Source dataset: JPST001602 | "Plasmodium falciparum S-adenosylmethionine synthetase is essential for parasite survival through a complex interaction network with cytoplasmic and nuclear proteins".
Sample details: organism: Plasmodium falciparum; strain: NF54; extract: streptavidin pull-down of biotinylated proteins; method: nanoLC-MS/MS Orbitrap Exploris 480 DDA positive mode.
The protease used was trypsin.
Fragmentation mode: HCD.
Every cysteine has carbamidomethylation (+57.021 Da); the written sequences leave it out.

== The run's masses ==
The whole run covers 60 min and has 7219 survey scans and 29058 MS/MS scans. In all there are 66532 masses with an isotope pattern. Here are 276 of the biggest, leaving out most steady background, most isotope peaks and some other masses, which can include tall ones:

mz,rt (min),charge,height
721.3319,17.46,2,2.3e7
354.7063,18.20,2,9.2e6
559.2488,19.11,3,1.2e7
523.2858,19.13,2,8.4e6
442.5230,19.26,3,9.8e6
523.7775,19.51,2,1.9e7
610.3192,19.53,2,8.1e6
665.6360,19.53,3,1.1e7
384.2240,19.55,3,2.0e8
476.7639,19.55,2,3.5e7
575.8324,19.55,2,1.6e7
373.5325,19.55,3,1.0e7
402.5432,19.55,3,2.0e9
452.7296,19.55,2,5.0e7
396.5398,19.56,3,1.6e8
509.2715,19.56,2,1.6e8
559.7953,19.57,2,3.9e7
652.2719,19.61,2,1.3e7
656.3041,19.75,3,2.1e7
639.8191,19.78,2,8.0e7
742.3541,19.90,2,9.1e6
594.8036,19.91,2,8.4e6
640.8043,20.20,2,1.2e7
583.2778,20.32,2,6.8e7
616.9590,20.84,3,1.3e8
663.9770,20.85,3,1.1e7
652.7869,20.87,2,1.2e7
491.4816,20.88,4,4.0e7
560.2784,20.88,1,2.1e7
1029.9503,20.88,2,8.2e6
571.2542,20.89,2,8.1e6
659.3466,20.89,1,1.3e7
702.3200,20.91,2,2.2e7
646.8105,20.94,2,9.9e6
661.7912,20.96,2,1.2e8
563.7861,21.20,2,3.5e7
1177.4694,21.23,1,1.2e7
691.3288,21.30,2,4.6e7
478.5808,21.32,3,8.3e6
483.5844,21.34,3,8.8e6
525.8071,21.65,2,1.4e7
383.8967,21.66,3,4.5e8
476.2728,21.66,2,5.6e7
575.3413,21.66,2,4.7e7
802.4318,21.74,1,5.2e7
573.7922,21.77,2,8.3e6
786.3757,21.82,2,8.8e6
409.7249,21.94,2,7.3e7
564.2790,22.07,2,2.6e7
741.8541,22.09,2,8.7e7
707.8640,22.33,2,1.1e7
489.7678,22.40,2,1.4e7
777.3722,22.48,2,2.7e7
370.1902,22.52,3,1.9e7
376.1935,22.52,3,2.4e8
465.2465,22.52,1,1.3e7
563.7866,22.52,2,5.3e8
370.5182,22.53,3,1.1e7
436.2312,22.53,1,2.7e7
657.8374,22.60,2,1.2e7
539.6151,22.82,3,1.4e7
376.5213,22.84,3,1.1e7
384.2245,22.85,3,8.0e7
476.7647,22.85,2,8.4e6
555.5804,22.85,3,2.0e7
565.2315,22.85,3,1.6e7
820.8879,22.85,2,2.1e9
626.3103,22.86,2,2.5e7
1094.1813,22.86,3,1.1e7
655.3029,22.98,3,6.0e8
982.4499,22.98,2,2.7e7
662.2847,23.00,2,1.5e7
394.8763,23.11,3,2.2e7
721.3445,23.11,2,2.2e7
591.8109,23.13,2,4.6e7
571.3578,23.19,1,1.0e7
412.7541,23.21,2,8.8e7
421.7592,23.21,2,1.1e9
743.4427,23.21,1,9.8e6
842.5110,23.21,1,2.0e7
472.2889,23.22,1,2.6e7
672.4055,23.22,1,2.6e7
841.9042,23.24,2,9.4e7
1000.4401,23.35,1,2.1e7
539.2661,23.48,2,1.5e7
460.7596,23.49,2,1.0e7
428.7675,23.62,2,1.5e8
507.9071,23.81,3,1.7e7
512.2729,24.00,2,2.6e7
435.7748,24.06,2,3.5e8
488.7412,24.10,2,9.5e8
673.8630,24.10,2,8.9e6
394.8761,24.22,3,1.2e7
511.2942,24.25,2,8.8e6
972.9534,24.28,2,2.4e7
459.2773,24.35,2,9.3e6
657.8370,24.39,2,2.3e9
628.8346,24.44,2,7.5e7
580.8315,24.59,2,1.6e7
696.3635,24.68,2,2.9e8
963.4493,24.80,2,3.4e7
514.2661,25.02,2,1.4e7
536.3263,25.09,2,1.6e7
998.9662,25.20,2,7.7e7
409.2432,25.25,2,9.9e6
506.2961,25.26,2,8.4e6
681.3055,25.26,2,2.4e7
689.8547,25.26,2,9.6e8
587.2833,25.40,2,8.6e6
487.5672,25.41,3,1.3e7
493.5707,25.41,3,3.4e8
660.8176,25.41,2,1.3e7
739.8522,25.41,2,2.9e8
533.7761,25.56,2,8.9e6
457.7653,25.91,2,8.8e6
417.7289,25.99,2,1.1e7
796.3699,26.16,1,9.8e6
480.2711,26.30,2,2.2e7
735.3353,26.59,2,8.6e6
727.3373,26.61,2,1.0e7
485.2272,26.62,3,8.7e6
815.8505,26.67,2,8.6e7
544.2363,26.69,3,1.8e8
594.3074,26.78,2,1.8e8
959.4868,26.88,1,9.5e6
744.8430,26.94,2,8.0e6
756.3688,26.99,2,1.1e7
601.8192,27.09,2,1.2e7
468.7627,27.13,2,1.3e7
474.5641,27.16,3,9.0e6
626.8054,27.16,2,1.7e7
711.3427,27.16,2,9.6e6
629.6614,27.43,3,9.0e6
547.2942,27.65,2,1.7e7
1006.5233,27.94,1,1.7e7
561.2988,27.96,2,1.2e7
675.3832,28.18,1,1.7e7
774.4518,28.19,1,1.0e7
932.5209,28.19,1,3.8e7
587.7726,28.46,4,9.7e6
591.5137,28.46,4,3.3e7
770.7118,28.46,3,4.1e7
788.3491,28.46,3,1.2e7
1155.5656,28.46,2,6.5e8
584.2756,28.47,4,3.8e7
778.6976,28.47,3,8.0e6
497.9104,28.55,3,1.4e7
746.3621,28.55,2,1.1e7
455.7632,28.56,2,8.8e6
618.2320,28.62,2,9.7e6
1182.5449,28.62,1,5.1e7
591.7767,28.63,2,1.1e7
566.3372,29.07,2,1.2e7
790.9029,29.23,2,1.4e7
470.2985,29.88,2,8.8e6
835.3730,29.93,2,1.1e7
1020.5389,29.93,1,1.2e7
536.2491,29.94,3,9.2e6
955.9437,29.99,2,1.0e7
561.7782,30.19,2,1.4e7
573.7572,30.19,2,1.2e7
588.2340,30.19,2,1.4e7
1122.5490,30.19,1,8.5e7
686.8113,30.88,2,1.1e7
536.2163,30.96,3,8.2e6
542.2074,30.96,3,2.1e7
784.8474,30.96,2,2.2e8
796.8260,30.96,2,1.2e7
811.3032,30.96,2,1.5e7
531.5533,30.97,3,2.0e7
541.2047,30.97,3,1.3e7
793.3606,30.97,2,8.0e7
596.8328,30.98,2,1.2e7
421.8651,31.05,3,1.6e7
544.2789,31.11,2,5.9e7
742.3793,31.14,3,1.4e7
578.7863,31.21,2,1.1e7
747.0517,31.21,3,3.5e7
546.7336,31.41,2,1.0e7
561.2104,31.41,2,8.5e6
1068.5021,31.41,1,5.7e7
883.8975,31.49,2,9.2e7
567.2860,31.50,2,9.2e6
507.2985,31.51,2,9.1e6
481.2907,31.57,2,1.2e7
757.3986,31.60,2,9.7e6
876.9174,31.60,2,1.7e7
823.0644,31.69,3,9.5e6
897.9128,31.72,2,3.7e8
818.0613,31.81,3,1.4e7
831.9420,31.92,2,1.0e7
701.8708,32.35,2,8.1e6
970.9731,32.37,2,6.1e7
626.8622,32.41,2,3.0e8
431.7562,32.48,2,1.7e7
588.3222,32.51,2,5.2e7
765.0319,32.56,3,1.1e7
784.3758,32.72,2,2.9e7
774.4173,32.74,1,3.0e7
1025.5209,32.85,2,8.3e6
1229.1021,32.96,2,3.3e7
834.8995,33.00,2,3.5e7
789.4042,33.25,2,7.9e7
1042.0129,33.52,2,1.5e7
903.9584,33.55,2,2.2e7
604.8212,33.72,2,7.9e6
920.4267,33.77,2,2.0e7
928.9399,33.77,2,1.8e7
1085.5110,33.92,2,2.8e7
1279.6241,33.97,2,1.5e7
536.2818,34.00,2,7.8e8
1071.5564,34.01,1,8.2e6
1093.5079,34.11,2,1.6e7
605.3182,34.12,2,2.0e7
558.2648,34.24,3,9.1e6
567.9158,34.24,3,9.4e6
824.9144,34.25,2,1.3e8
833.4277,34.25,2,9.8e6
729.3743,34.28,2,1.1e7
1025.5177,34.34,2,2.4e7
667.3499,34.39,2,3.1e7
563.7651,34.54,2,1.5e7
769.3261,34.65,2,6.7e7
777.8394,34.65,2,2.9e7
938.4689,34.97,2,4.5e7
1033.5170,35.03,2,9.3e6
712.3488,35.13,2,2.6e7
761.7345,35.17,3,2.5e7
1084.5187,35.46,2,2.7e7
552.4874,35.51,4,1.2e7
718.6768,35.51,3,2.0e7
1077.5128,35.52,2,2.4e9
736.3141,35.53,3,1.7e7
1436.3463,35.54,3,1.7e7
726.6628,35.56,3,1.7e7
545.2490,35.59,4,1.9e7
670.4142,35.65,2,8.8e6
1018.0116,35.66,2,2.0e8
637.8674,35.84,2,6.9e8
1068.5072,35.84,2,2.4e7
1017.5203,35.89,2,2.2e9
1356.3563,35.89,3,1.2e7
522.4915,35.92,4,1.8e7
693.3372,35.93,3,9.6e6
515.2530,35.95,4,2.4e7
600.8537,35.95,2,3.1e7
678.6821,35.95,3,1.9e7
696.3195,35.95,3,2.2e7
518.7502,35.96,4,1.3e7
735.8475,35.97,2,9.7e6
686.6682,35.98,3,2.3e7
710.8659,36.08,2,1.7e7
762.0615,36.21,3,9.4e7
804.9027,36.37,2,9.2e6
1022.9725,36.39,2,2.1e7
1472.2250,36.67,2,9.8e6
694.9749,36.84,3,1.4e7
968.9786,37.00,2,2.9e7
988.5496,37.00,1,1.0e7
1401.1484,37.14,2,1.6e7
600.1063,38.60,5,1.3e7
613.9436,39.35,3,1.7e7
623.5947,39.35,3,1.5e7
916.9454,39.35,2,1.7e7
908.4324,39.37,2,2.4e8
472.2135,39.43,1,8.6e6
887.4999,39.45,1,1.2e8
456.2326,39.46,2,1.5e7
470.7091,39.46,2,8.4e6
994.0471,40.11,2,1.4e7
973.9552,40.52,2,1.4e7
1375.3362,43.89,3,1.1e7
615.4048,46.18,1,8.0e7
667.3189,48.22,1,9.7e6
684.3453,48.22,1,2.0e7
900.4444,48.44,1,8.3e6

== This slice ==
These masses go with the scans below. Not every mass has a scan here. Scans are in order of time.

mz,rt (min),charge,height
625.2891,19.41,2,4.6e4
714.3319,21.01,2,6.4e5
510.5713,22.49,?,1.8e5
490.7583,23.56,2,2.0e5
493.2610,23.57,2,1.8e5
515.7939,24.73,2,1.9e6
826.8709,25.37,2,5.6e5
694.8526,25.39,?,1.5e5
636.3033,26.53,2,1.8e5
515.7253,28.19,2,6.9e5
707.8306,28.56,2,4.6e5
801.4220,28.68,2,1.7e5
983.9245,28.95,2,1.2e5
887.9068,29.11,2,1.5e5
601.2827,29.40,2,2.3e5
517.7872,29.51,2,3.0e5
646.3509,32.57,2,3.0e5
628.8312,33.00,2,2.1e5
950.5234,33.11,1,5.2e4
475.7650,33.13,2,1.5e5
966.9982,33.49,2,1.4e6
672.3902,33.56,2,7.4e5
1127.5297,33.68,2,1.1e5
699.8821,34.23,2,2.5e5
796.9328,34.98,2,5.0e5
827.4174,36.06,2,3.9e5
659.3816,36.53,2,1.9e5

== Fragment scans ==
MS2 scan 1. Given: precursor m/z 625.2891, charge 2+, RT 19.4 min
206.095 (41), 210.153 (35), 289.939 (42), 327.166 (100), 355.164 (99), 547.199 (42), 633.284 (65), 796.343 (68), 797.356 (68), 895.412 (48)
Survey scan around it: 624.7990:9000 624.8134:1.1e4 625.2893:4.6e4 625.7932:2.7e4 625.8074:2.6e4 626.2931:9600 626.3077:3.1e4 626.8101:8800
Leading candidate: unassigned

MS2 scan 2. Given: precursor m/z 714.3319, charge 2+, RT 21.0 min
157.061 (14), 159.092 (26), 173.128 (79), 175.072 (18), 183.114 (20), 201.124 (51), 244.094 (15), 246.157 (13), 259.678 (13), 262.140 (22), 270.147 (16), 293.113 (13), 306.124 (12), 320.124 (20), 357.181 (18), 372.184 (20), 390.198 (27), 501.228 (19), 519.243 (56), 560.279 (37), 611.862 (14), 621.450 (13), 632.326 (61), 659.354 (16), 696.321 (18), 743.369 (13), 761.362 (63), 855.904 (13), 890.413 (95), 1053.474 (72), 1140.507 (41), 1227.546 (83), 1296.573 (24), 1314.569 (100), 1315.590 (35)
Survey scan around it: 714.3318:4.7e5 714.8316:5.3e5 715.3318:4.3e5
Leading candidate: ISSSYEELEQDK
Estimated confidence: 0.99
Alternative assignments: none
Ion assignments: 157.061 -> SS-18 internal | 173.128 -> a2 | 175.072 -> SS internal | 183.114 -> b2-18 | 201.124 -> b2 | 244.094 -> QD internal | 262.140 -> y2 | 270.147 -> b3-18 | 293.113 -> YE internal | 357.181 -> b4-18 | 372.184 -> y3-18 | 390.198 -> y3 | 501.228 -> y4-18 | 519.243 -> y4 | 632.326 -> y5 | 761.362 -> y6 | 890.413 -> y7 | 1053.474 -> y8 | 1140.507 -> y9 | 1227.546 -> y10 | 1296.573 -> y11-18 | 1314.569 -> y11

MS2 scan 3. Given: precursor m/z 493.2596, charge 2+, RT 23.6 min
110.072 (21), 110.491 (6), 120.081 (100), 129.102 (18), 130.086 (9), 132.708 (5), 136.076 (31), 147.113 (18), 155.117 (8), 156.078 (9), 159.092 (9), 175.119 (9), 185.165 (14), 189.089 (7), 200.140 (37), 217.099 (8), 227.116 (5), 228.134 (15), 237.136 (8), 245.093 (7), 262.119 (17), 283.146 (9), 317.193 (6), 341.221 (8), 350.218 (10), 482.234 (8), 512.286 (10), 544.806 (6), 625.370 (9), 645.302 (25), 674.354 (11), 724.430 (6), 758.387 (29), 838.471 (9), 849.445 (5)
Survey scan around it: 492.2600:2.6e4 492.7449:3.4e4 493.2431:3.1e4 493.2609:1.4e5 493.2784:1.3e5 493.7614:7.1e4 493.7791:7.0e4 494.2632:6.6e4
Leading candidate: NLIYYGSR
Estimated confidence: 0.95
Alternative assignments: none
Ion assignments: 136.076 -> immonium Y | 175.119 -> y1 | 200.140 -> a2 | 228.134 -> b2 | 341.221 -> b3 | 482.234 -> y4 | 645.302 -> y5 | 758.387 -> y6

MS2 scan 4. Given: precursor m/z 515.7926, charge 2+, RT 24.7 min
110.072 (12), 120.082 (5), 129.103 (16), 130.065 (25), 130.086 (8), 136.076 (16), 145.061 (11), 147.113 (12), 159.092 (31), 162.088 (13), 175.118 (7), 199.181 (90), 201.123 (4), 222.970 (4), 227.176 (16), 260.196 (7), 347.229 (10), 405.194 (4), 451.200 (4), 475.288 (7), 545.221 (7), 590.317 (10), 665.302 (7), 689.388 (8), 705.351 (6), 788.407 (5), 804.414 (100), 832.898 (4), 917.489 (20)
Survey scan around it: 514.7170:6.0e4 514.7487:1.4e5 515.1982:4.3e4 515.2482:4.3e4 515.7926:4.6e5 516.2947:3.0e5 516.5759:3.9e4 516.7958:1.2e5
Leading candidate: IIDVDQSLK
Estimated confidence: 0.99
Alternative assignments: none
Ion assignments: 129.103 -> y1-18 | 130.086 -> y1-17 | 147.113 -> y1 | 199.181 -> a2 | 201.123 -> SL internal | 227.176 -> b2 | 260.196 -> y2 | 347.229 -> y3 | 475.288 -> y4 | 590.317 -> y5 | 689.388 -> y6 | 804.414 -> y7 | 917.489 -> y8

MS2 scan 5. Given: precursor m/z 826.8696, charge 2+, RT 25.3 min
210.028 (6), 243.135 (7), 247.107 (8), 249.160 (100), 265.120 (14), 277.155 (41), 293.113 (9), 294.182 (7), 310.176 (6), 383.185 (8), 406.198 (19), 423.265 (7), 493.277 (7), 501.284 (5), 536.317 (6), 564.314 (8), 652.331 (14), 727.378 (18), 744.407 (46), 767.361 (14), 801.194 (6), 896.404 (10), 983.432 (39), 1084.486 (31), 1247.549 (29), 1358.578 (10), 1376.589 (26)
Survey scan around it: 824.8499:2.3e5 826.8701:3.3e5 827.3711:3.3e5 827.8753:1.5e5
Leading candidate: YLEYTSEDNDLYK
Estimated confidence: 0.99
Alternative assignments: none
Ion assignments: 243.135 -> LE internal | 247.107 -> YT-18 internal | 249.160 -> a2 | 265.120 -> YT internal | 277.155 -> b2 | 293.113 -> EY internal | 310.176 -> y2 | 406.198 -> b3 | 423.265 -> y3 | 652.331 -> y5 | 767.361 -> y6 | 896.404 -> y7 | 983.432 -> y8 | 1084.486 -> y9 | 1247.549 -> y10 | 1358.578 -> y11-18 | 1376.589 -> y11

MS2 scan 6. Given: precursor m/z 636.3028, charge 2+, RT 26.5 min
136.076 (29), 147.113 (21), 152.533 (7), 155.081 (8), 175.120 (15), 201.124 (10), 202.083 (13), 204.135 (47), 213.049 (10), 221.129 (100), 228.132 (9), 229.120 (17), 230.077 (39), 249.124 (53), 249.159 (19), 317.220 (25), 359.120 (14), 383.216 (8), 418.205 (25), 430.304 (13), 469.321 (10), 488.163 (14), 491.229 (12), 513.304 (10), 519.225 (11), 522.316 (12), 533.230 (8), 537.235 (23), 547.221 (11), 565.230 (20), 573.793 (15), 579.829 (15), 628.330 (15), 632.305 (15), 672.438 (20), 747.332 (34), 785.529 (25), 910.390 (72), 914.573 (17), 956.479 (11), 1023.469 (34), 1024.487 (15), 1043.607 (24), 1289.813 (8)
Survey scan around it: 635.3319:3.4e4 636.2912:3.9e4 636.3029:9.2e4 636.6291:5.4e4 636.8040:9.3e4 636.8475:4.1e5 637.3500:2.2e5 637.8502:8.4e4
Leading candidate: TFIYDVDGGER
Estimated confidence: 0.99
Alternative assignments: none
Ion assignments: 136.076 -> immonium Y | 175.120 -> y1 | 221.129 -> a2 | 230.077 -> DGG internal | 249.124 -> b2 | 359.120 -> DGGE internal | 418.205 -> y4 | 533.230 -> y5 | 632.305 -> y6 | 747.332 -> y7 | 910.390 -> y8 | 1023.469 -> y9

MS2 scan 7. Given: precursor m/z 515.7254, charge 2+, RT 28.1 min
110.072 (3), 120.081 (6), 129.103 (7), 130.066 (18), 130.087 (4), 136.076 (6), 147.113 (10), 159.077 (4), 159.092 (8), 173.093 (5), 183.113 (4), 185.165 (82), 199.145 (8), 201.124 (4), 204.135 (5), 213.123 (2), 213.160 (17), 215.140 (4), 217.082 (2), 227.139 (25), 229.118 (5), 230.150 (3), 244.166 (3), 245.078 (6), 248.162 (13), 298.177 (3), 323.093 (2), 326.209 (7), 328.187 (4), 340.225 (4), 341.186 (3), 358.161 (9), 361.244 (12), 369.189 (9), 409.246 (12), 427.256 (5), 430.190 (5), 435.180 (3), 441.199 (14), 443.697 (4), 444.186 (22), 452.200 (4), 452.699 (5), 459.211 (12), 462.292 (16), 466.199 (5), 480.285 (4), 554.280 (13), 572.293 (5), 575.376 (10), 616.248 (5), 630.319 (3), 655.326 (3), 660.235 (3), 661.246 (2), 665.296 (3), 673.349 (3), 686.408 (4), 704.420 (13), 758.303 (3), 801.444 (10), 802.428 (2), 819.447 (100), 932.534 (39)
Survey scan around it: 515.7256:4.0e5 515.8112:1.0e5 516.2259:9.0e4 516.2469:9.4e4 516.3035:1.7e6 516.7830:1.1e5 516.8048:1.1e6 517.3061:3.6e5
Leading candidate: no reliable match
Several fragments fit a peptide of similar m/z: VLDELTLTK (2+, m/z 516.30): 147.113 -> y1 | 213.160 -> b2 | 248.162 -> y2 | 328.187 -> b3 | 361.244 -> y3 | 462.292 -> y4 | 575.376 -> y5 | 704.420 -> y6 | 819.447 -> y7 | 932.534 -> y8

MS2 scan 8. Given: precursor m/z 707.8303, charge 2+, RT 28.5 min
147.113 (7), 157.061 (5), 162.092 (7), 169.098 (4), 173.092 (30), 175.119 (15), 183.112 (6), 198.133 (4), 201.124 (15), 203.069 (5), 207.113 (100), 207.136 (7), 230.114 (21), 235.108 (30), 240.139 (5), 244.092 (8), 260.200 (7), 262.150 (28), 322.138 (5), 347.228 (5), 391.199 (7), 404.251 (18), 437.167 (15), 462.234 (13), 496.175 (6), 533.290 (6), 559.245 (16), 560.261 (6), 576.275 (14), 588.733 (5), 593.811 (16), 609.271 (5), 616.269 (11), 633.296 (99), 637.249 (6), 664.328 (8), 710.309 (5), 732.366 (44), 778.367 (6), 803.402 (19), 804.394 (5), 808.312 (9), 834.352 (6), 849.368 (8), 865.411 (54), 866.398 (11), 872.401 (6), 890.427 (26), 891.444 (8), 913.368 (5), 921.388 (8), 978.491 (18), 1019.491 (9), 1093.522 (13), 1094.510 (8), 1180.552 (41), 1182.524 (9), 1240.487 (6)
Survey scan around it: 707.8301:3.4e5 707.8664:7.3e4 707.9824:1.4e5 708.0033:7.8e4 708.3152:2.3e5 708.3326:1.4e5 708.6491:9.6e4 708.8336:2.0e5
Leading candidate: SFSDISNMEGSLK
Estimated confidence: 0.99
Alternative assignments: none
Ion assignments: 147.113 -> y1 | 207.113 -> a2 | 235.108 -> b2 | 260.200 -> y2 | 322.138 -> b3 | 347.228 -> y3 | 404.251 -> y4 | 437.167 -> b4 | 533.290 -> y5 | 664.328 -> y6 | 778.367 -> y7 | 865.411 -> y8 | 978.491 -> y9 | 1093.522 -> y10 | 1180.552 -> y11

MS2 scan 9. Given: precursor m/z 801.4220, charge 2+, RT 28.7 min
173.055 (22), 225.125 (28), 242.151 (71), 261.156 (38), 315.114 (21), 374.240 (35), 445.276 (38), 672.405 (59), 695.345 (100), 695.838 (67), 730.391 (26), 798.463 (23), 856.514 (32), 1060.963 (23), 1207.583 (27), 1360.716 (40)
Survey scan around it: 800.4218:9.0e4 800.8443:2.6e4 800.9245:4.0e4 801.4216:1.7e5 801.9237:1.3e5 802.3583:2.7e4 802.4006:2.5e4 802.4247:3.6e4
Leading candidate: LQETCNAINIALNK
Estimated confidence: 0.90
Alternative assignments: none
Ion assignments: 225.125 -> b2-17 | 242.151 -> b2 | 261.156 -> y2 | 374.240 -> y3 | 445.276 -> y4 | 672.405 -> y6 | 856.514 -> y8

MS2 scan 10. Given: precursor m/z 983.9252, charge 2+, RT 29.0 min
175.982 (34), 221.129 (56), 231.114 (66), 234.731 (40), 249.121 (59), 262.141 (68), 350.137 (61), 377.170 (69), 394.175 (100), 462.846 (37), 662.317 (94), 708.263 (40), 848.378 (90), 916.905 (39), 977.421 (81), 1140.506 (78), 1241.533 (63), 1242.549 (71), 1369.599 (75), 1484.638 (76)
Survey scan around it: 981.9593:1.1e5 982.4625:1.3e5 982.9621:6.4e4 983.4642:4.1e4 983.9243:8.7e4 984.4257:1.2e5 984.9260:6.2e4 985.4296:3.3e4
Leading candidate: FTYADGATYEGEWVDDK
Estimated confidence: 0.99
Alternative assignments: none
Ion assignments: 221.129 -> a2 | 231.114 -> b2-18 | 249.121 -> b2 | 262.141 -> y2 | 350.137 -> YAD internal | 377.170 -> y3 | 394.175 -> b3-18 | 662.317 -> y5 | 848.378 -> y7 | 977.421 -> y8 | 1140.506 -> y9 | 1241.533 -> y10 | 1369.599 -> y12 | 1484.638 -> y13

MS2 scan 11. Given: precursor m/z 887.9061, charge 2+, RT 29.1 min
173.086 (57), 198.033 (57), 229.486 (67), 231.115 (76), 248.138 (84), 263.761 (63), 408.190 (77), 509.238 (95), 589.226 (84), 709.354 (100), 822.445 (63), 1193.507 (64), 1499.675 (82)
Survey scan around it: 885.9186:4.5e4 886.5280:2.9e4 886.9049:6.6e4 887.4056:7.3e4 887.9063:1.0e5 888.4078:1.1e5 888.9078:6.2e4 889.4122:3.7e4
Leading candidate: QFTNDMTDISITCTK
Estimated confidence: 0.90
Alternative assignments: none
Ion assignments: 248.138 -> a2 | 408.190 -> y3 | 509.238 -> y4 | 589.226 -> b5-17 | 709.354 -> y6 | 822.445 -> y7 | 1499.675 -> y13

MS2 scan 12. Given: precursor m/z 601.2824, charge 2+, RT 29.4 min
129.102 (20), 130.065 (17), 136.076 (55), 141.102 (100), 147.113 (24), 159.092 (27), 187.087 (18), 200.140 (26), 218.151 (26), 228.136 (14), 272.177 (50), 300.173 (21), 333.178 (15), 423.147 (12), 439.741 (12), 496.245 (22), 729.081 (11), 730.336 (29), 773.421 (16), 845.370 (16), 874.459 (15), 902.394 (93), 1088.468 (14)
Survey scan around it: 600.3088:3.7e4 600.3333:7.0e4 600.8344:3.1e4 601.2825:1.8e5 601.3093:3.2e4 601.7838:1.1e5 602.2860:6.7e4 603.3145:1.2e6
Leading candidate: LWGN[+0.9840]SFYDAK
Estimated confidence: 0.98
Alternative assignments: none
Ion assignments: 129.102 -> y1-18 | 136.076 -> immonium Y | 147.113 -> y1 | 159.092 -> immonium W | 200.140 -> y2-18 | 218.151 -> y2 | 272.177 -> a2 | 300.173 -> b2 | 333.178 -> y3 | 496.245 -> y4 | 730.336 -> y6 | 845.370 -> y7 | 902.394 -> y8 | 1088.468 -> y9

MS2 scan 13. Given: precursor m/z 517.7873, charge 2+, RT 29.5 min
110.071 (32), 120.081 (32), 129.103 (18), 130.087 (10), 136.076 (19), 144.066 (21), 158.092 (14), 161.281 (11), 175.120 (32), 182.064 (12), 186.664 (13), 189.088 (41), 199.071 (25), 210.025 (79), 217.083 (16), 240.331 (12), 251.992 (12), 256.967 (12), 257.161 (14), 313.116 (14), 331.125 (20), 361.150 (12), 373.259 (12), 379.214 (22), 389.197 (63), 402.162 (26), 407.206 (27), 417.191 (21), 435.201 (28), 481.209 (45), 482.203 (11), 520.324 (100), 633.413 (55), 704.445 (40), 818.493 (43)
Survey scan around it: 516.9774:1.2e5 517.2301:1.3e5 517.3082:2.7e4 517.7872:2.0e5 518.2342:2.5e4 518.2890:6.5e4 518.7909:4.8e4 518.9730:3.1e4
Leading candidate: DTNAIFVVR
Estimated confidence: 0.99
Alternative assignments: none
Ion assignments: 120.081 -> immonium F | 158.092 -> y1-17 | 175.120 -> y1 | 189.088 -> a2 | 199.071 -> b2-18 | 217.083 -> b2 | 257.161 -> y2-17 | 313.116 -> b3-18 | 331.125 -> b3 | 373.259 -> y3 | 402.162 -> b4 | 520.324 -> y4 | 633.413 -> y5 | 704.445 -> y6 | 818.493 -> y7

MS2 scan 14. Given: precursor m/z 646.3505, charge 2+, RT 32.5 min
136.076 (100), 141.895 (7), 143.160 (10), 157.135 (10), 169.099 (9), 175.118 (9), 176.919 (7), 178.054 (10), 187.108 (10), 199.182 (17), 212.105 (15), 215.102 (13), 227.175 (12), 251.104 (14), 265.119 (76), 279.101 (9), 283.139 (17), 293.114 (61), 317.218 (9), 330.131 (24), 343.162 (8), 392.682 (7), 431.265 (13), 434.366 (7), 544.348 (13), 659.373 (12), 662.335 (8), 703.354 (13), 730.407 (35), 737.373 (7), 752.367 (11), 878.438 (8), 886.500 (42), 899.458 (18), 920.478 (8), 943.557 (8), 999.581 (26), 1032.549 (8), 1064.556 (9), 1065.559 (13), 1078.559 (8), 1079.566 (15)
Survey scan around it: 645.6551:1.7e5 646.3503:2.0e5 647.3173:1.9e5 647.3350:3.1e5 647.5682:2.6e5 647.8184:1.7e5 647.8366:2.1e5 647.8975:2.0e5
Leading candidate: YELGVADINLGK
Estimated confidence: 0.99
Alternative assignments: none
Ion assignments: 136.076 -> immonium Y | 187.108 -> y2-17 | 265.119 -> a2 | 293.114 -> b2 | 317.218 -> y3 | 343.162 -> DIN internal | 431.265 -> y4 | 544.348 -> y5 | 659.373 -> y6 | 730.407 -> y7 | 886.500 -> y9 | 999.581 -> y10

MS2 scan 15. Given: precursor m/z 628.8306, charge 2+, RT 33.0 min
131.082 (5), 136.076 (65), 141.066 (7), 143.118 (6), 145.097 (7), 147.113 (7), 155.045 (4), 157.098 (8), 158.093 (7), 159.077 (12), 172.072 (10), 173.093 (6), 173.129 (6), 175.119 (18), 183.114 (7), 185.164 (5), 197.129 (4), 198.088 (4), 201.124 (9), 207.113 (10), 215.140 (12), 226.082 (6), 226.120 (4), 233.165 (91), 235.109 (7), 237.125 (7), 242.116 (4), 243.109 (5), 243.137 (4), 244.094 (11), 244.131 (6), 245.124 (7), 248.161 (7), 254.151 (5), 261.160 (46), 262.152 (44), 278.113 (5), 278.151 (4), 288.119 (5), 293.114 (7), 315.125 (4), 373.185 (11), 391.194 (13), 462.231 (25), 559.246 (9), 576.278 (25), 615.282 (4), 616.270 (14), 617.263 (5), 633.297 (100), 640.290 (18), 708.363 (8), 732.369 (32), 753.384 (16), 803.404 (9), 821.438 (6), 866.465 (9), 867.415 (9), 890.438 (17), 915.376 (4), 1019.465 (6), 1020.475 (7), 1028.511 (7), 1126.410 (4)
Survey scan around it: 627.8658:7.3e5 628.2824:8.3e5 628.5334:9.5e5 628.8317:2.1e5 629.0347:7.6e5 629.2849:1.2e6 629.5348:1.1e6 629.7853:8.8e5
Leading candidate: GVSFLIGGYDTK
Estimated confidence: 0.85
Alternative assignments: none
Ion assignments: 136.076 -> immonium Y | 147.113 -> y1 | 157.098 -> b2 | 226.120 -> b3-18 | 244.131 -> b3 | 248.161 -> y2 | 373.185 -> b4-18 | 391.194 -> b4 | 640.290 -> y6 | 753.384 -> y7 | 866.465 -> y8

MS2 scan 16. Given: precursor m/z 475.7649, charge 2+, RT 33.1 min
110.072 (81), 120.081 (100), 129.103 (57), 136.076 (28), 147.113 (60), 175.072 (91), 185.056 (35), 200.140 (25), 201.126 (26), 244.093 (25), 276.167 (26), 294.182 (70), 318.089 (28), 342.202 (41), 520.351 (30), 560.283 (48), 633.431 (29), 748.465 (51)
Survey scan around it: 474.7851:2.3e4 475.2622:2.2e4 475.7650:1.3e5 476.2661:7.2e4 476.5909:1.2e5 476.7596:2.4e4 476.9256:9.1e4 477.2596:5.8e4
Leading candidate: DSDILIFK
Estimated confidence: 0.99
Alternative assignments: none
Ion assignments: 120.081 -> immonium F | 129.103 -> y1-18 | 147.113 -> y1 | 175.072 -> a2 | 185.056 -> b2-18 | 294.182 -> y2 | 318.089 -> b3 | 342.202 -> DIL internal | 520.351 -> y4 | 633.431 -> y5 | 748.465 -> y6

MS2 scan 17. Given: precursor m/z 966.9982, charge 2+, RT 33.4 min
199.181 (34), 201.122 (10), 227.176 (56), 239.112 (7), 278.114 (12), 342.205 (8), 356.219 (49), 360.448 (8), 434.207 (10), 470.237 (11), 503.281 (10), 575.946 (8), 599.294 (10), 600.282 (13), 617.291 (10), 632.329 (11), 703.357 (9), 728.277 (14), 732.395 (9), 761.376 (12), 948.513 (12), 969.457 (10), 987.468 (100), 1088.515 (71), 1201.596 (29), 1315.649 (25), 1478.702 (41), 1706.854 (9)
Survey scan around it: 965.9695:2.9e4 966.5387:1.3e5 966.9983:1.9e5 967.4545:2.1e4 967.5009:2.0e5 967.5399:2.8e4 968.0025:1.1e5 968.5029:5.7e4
Leading candidate: LLEVYNLTPEEENELK
Estimated confidence: 0.99
Alternative assignments: none
Ion assignments: 199.181 -> a2 | 227.176 -> b2 | 278.114 -> YN internal | 342.205 -> LEV internal | 356.219 -> b3 | 503.281 -> y4 | 632.329 -> y5 | 728.277 -> PEEENE internal | 732.395 -> b6 | 761.376 -> y6 | 969.457 -> y8-18 | 987.468 -> y8 | 1088.515 -> y9 | 1201.596 -> y10 | 1315.649 -> y11 | 1478.702 -> y12

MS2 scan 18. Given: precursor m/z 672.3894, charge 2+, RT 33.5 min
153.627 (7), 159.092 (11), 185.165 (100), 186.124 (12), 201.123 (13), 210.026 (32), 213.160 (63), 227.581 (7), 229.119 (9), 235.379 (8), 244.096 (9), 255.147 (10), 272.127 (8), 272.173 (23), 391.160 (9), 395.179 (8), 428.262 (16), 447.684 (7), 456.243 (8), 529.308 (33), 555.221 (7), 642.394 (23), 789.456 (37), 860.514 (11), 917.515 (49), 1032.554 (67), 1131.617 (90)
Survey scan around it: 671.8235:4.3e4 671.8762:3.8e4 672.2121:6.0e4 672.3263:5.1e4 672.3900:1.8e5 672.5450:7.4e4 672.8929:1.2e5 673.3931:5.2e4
Leading candidate: VIVDGAFITGVPR
Estimated confidence: 0.99
Alternative assignments: none
Ion assignments: 185.165 -> a2 | 213.160 -> b2 | 255.147 -> y2-17 | 272.127 -> VDG internal | 272.173 -> y2 | 391.160 -> DGAF internal | 428.262 -> y4 | 529.308 -> y5 | 642.394 -> y6 | 789.456 -> y7 | 860.514 -> y8 | 917.515 -> y9 | 1032.554 -> y10 | 1131.617 -> y11

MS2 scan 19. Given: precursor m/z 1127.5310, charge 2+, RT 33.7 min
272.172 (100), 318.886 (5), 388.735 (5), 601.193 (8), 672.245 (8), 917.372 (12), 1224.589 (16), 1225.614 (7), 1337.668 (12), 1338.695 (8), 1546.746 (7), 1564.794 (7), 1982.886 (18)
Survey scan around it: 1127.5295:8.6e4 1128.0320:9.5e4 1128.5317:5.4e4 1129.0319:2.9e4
Leading candidate: [+42.0106]-MDDNTANIIGSHDNILTDPR
Estimated confidence: 0.60
Alternative assignments: none
Ion assignments: 272.172 -> y2 | 601.193 -> b5-18 | 917.372 -> b8 | 1224.589 -> y11 | 1337.668 -> y12 | 1564.794 -> y14 | 1982.886 -> b18

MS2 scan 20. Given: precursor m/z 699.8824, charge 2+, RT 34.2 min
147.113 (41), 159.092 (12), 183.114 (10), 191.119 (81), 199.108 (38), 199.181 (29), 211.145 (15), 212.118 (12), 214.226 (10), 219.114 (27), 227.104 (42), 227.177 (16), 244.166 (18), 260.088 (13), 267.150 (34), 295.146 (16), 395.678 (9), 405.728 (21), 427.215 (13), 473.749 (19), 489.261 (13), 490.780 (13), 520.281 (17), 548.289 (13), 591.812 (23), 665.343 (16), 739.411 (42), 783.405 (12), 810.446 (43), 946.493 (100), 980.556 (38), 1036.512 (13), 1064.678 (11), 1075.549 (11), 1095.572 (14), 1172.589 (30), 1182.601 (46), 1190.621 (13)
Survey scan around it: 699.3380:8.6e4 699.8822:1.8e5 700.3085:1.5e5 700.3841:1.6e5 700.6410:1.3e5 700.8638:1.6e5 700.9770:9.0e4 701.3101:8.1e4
Leading candidate: LLPEPSIEIMEK
Estimated confidence: 0.90
Alternative assignments: none
Ion assignments: 147.113 -> y1 | 199.181 -> a2 | 227.177 -> b2 | 473.749 -> y8(2+) | 520.281 -> y4 | 946.493 -> y8 | 1172.589 -> y10

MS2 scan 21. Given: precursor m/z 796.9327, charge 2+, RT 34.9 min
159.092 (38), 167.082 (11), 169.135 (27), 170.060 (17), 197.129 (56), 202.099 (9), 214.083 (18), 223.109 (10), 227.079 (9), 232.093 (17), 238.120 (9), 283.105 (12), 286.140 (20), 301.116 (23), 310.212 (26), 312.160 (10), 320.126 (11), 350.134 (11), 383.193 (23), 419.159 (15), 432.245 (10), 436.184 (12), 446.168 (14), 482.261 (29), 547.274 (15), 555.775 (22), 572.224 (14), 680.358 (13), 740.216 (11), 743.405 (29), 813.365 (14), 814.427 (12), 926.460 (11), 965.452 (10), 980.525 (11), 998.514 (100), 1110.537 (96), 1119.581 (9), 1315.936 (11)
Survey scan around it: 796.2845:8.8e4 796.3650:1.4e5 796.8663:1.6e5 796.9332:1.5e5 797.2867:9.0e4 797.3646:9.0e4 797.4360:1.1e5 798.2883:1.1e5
Leading candidate: no reliable match

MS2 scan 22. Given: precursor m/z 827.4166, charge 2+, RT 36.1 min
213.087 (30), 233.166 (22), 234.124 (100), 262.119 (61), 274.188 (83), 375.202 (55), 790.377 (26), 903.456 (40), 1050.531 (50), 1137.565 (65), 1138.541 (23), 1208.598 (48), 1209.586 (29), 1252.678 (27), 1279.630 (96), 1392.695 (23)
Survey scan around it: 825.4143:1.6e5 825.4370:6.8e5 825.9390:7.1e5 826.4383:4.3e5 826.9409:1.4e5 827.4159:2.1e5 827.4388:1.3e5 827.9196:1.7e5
Leading candidate: NFIAASFIQSADDVR
Estimated confidence: 0.99
Alternative assignments: none
Ion assignments: 234.124 -> a2 | 262.119 -> b2 | 274.188 -> y2 | 375.202 -> b3 | 790.377 -> y7 | 903.456 -> y8 | 1050.531 -> y9 | 1137.565 -> y10 | 1208.598 -> y11 | 1279.630 -> y12 | 1392.695 -> y13

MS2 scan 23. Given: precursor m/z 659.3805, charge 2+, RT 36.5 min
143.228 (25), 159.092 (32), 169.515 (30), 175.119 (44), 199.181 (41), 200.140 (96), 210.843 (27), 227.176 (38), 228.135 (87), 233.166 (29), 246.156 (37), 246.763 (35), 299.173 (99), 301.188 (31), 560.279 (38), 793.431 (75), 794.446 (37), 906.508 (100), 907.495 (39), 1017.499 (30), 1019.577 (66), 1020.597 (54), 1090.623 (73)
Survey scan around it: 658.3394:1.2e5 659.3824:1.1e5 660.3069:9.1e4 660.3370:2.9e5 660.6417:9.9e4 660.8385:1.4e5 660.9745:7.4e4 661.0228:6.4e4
Leading candidate: NLALIQTEFIR
Estimated confidence: 0.99
Alternative assignments: none
Ion assignments: 175.119 -> y1 | 199.181 -> LI-28 internal | 200.140 -> a2 | 227.176 -> LI internal | 228.135 -> b2 | 299.173 -> b3 | 793.431 -> y6 | 906.508 -> y7 | 1019.577 -> y8 | 1090.623 -> y9

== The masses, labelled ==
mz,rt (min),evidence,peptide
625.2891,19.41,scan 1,unknown
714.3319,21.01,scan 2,ISSSYEELEQDK
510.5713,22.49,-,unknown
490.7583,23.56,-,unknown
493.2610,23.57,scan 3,NLIYYGSR
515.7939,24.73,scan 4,IIDVDQSLK
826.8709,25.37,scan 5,YLEYTSEDNDLYK
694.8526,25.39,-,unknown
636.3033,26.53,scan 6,TFIYDVDGGER
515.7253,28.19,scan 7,unknown
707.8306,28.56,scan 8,SFSDISNMEGSLK
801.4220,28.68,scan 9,LQETCNAINIALNK
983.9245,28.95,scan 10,FTYADGATYEGEWVDDK
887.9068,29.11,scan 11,QFTNDMTDISITCTK
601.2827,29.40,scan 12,LWGN[+0.9840]SFYDAK
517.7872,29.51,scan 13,DTNAIFVVR
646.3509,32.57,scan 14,YELGVADINLGK
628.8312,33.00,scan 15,GVSFLIGGYDTK
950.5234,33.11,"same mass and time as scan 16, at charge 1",DSDILIFK
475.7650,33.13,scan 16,DSDILIFK
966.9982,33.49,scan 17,LLEVYNLTPEEENELK
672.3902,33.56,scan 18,VIVDGAFITGVPR
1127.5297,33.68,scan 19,[+42.0106]-MDDNTANIIGSHDNILTDPR (uncertain)
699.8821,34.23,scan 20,LLPEPSIEIMEK
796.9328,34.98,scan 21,unknown
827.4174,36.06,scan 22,NFIAASFIQSADDVR
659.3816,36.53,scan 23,NLALIQTEFIR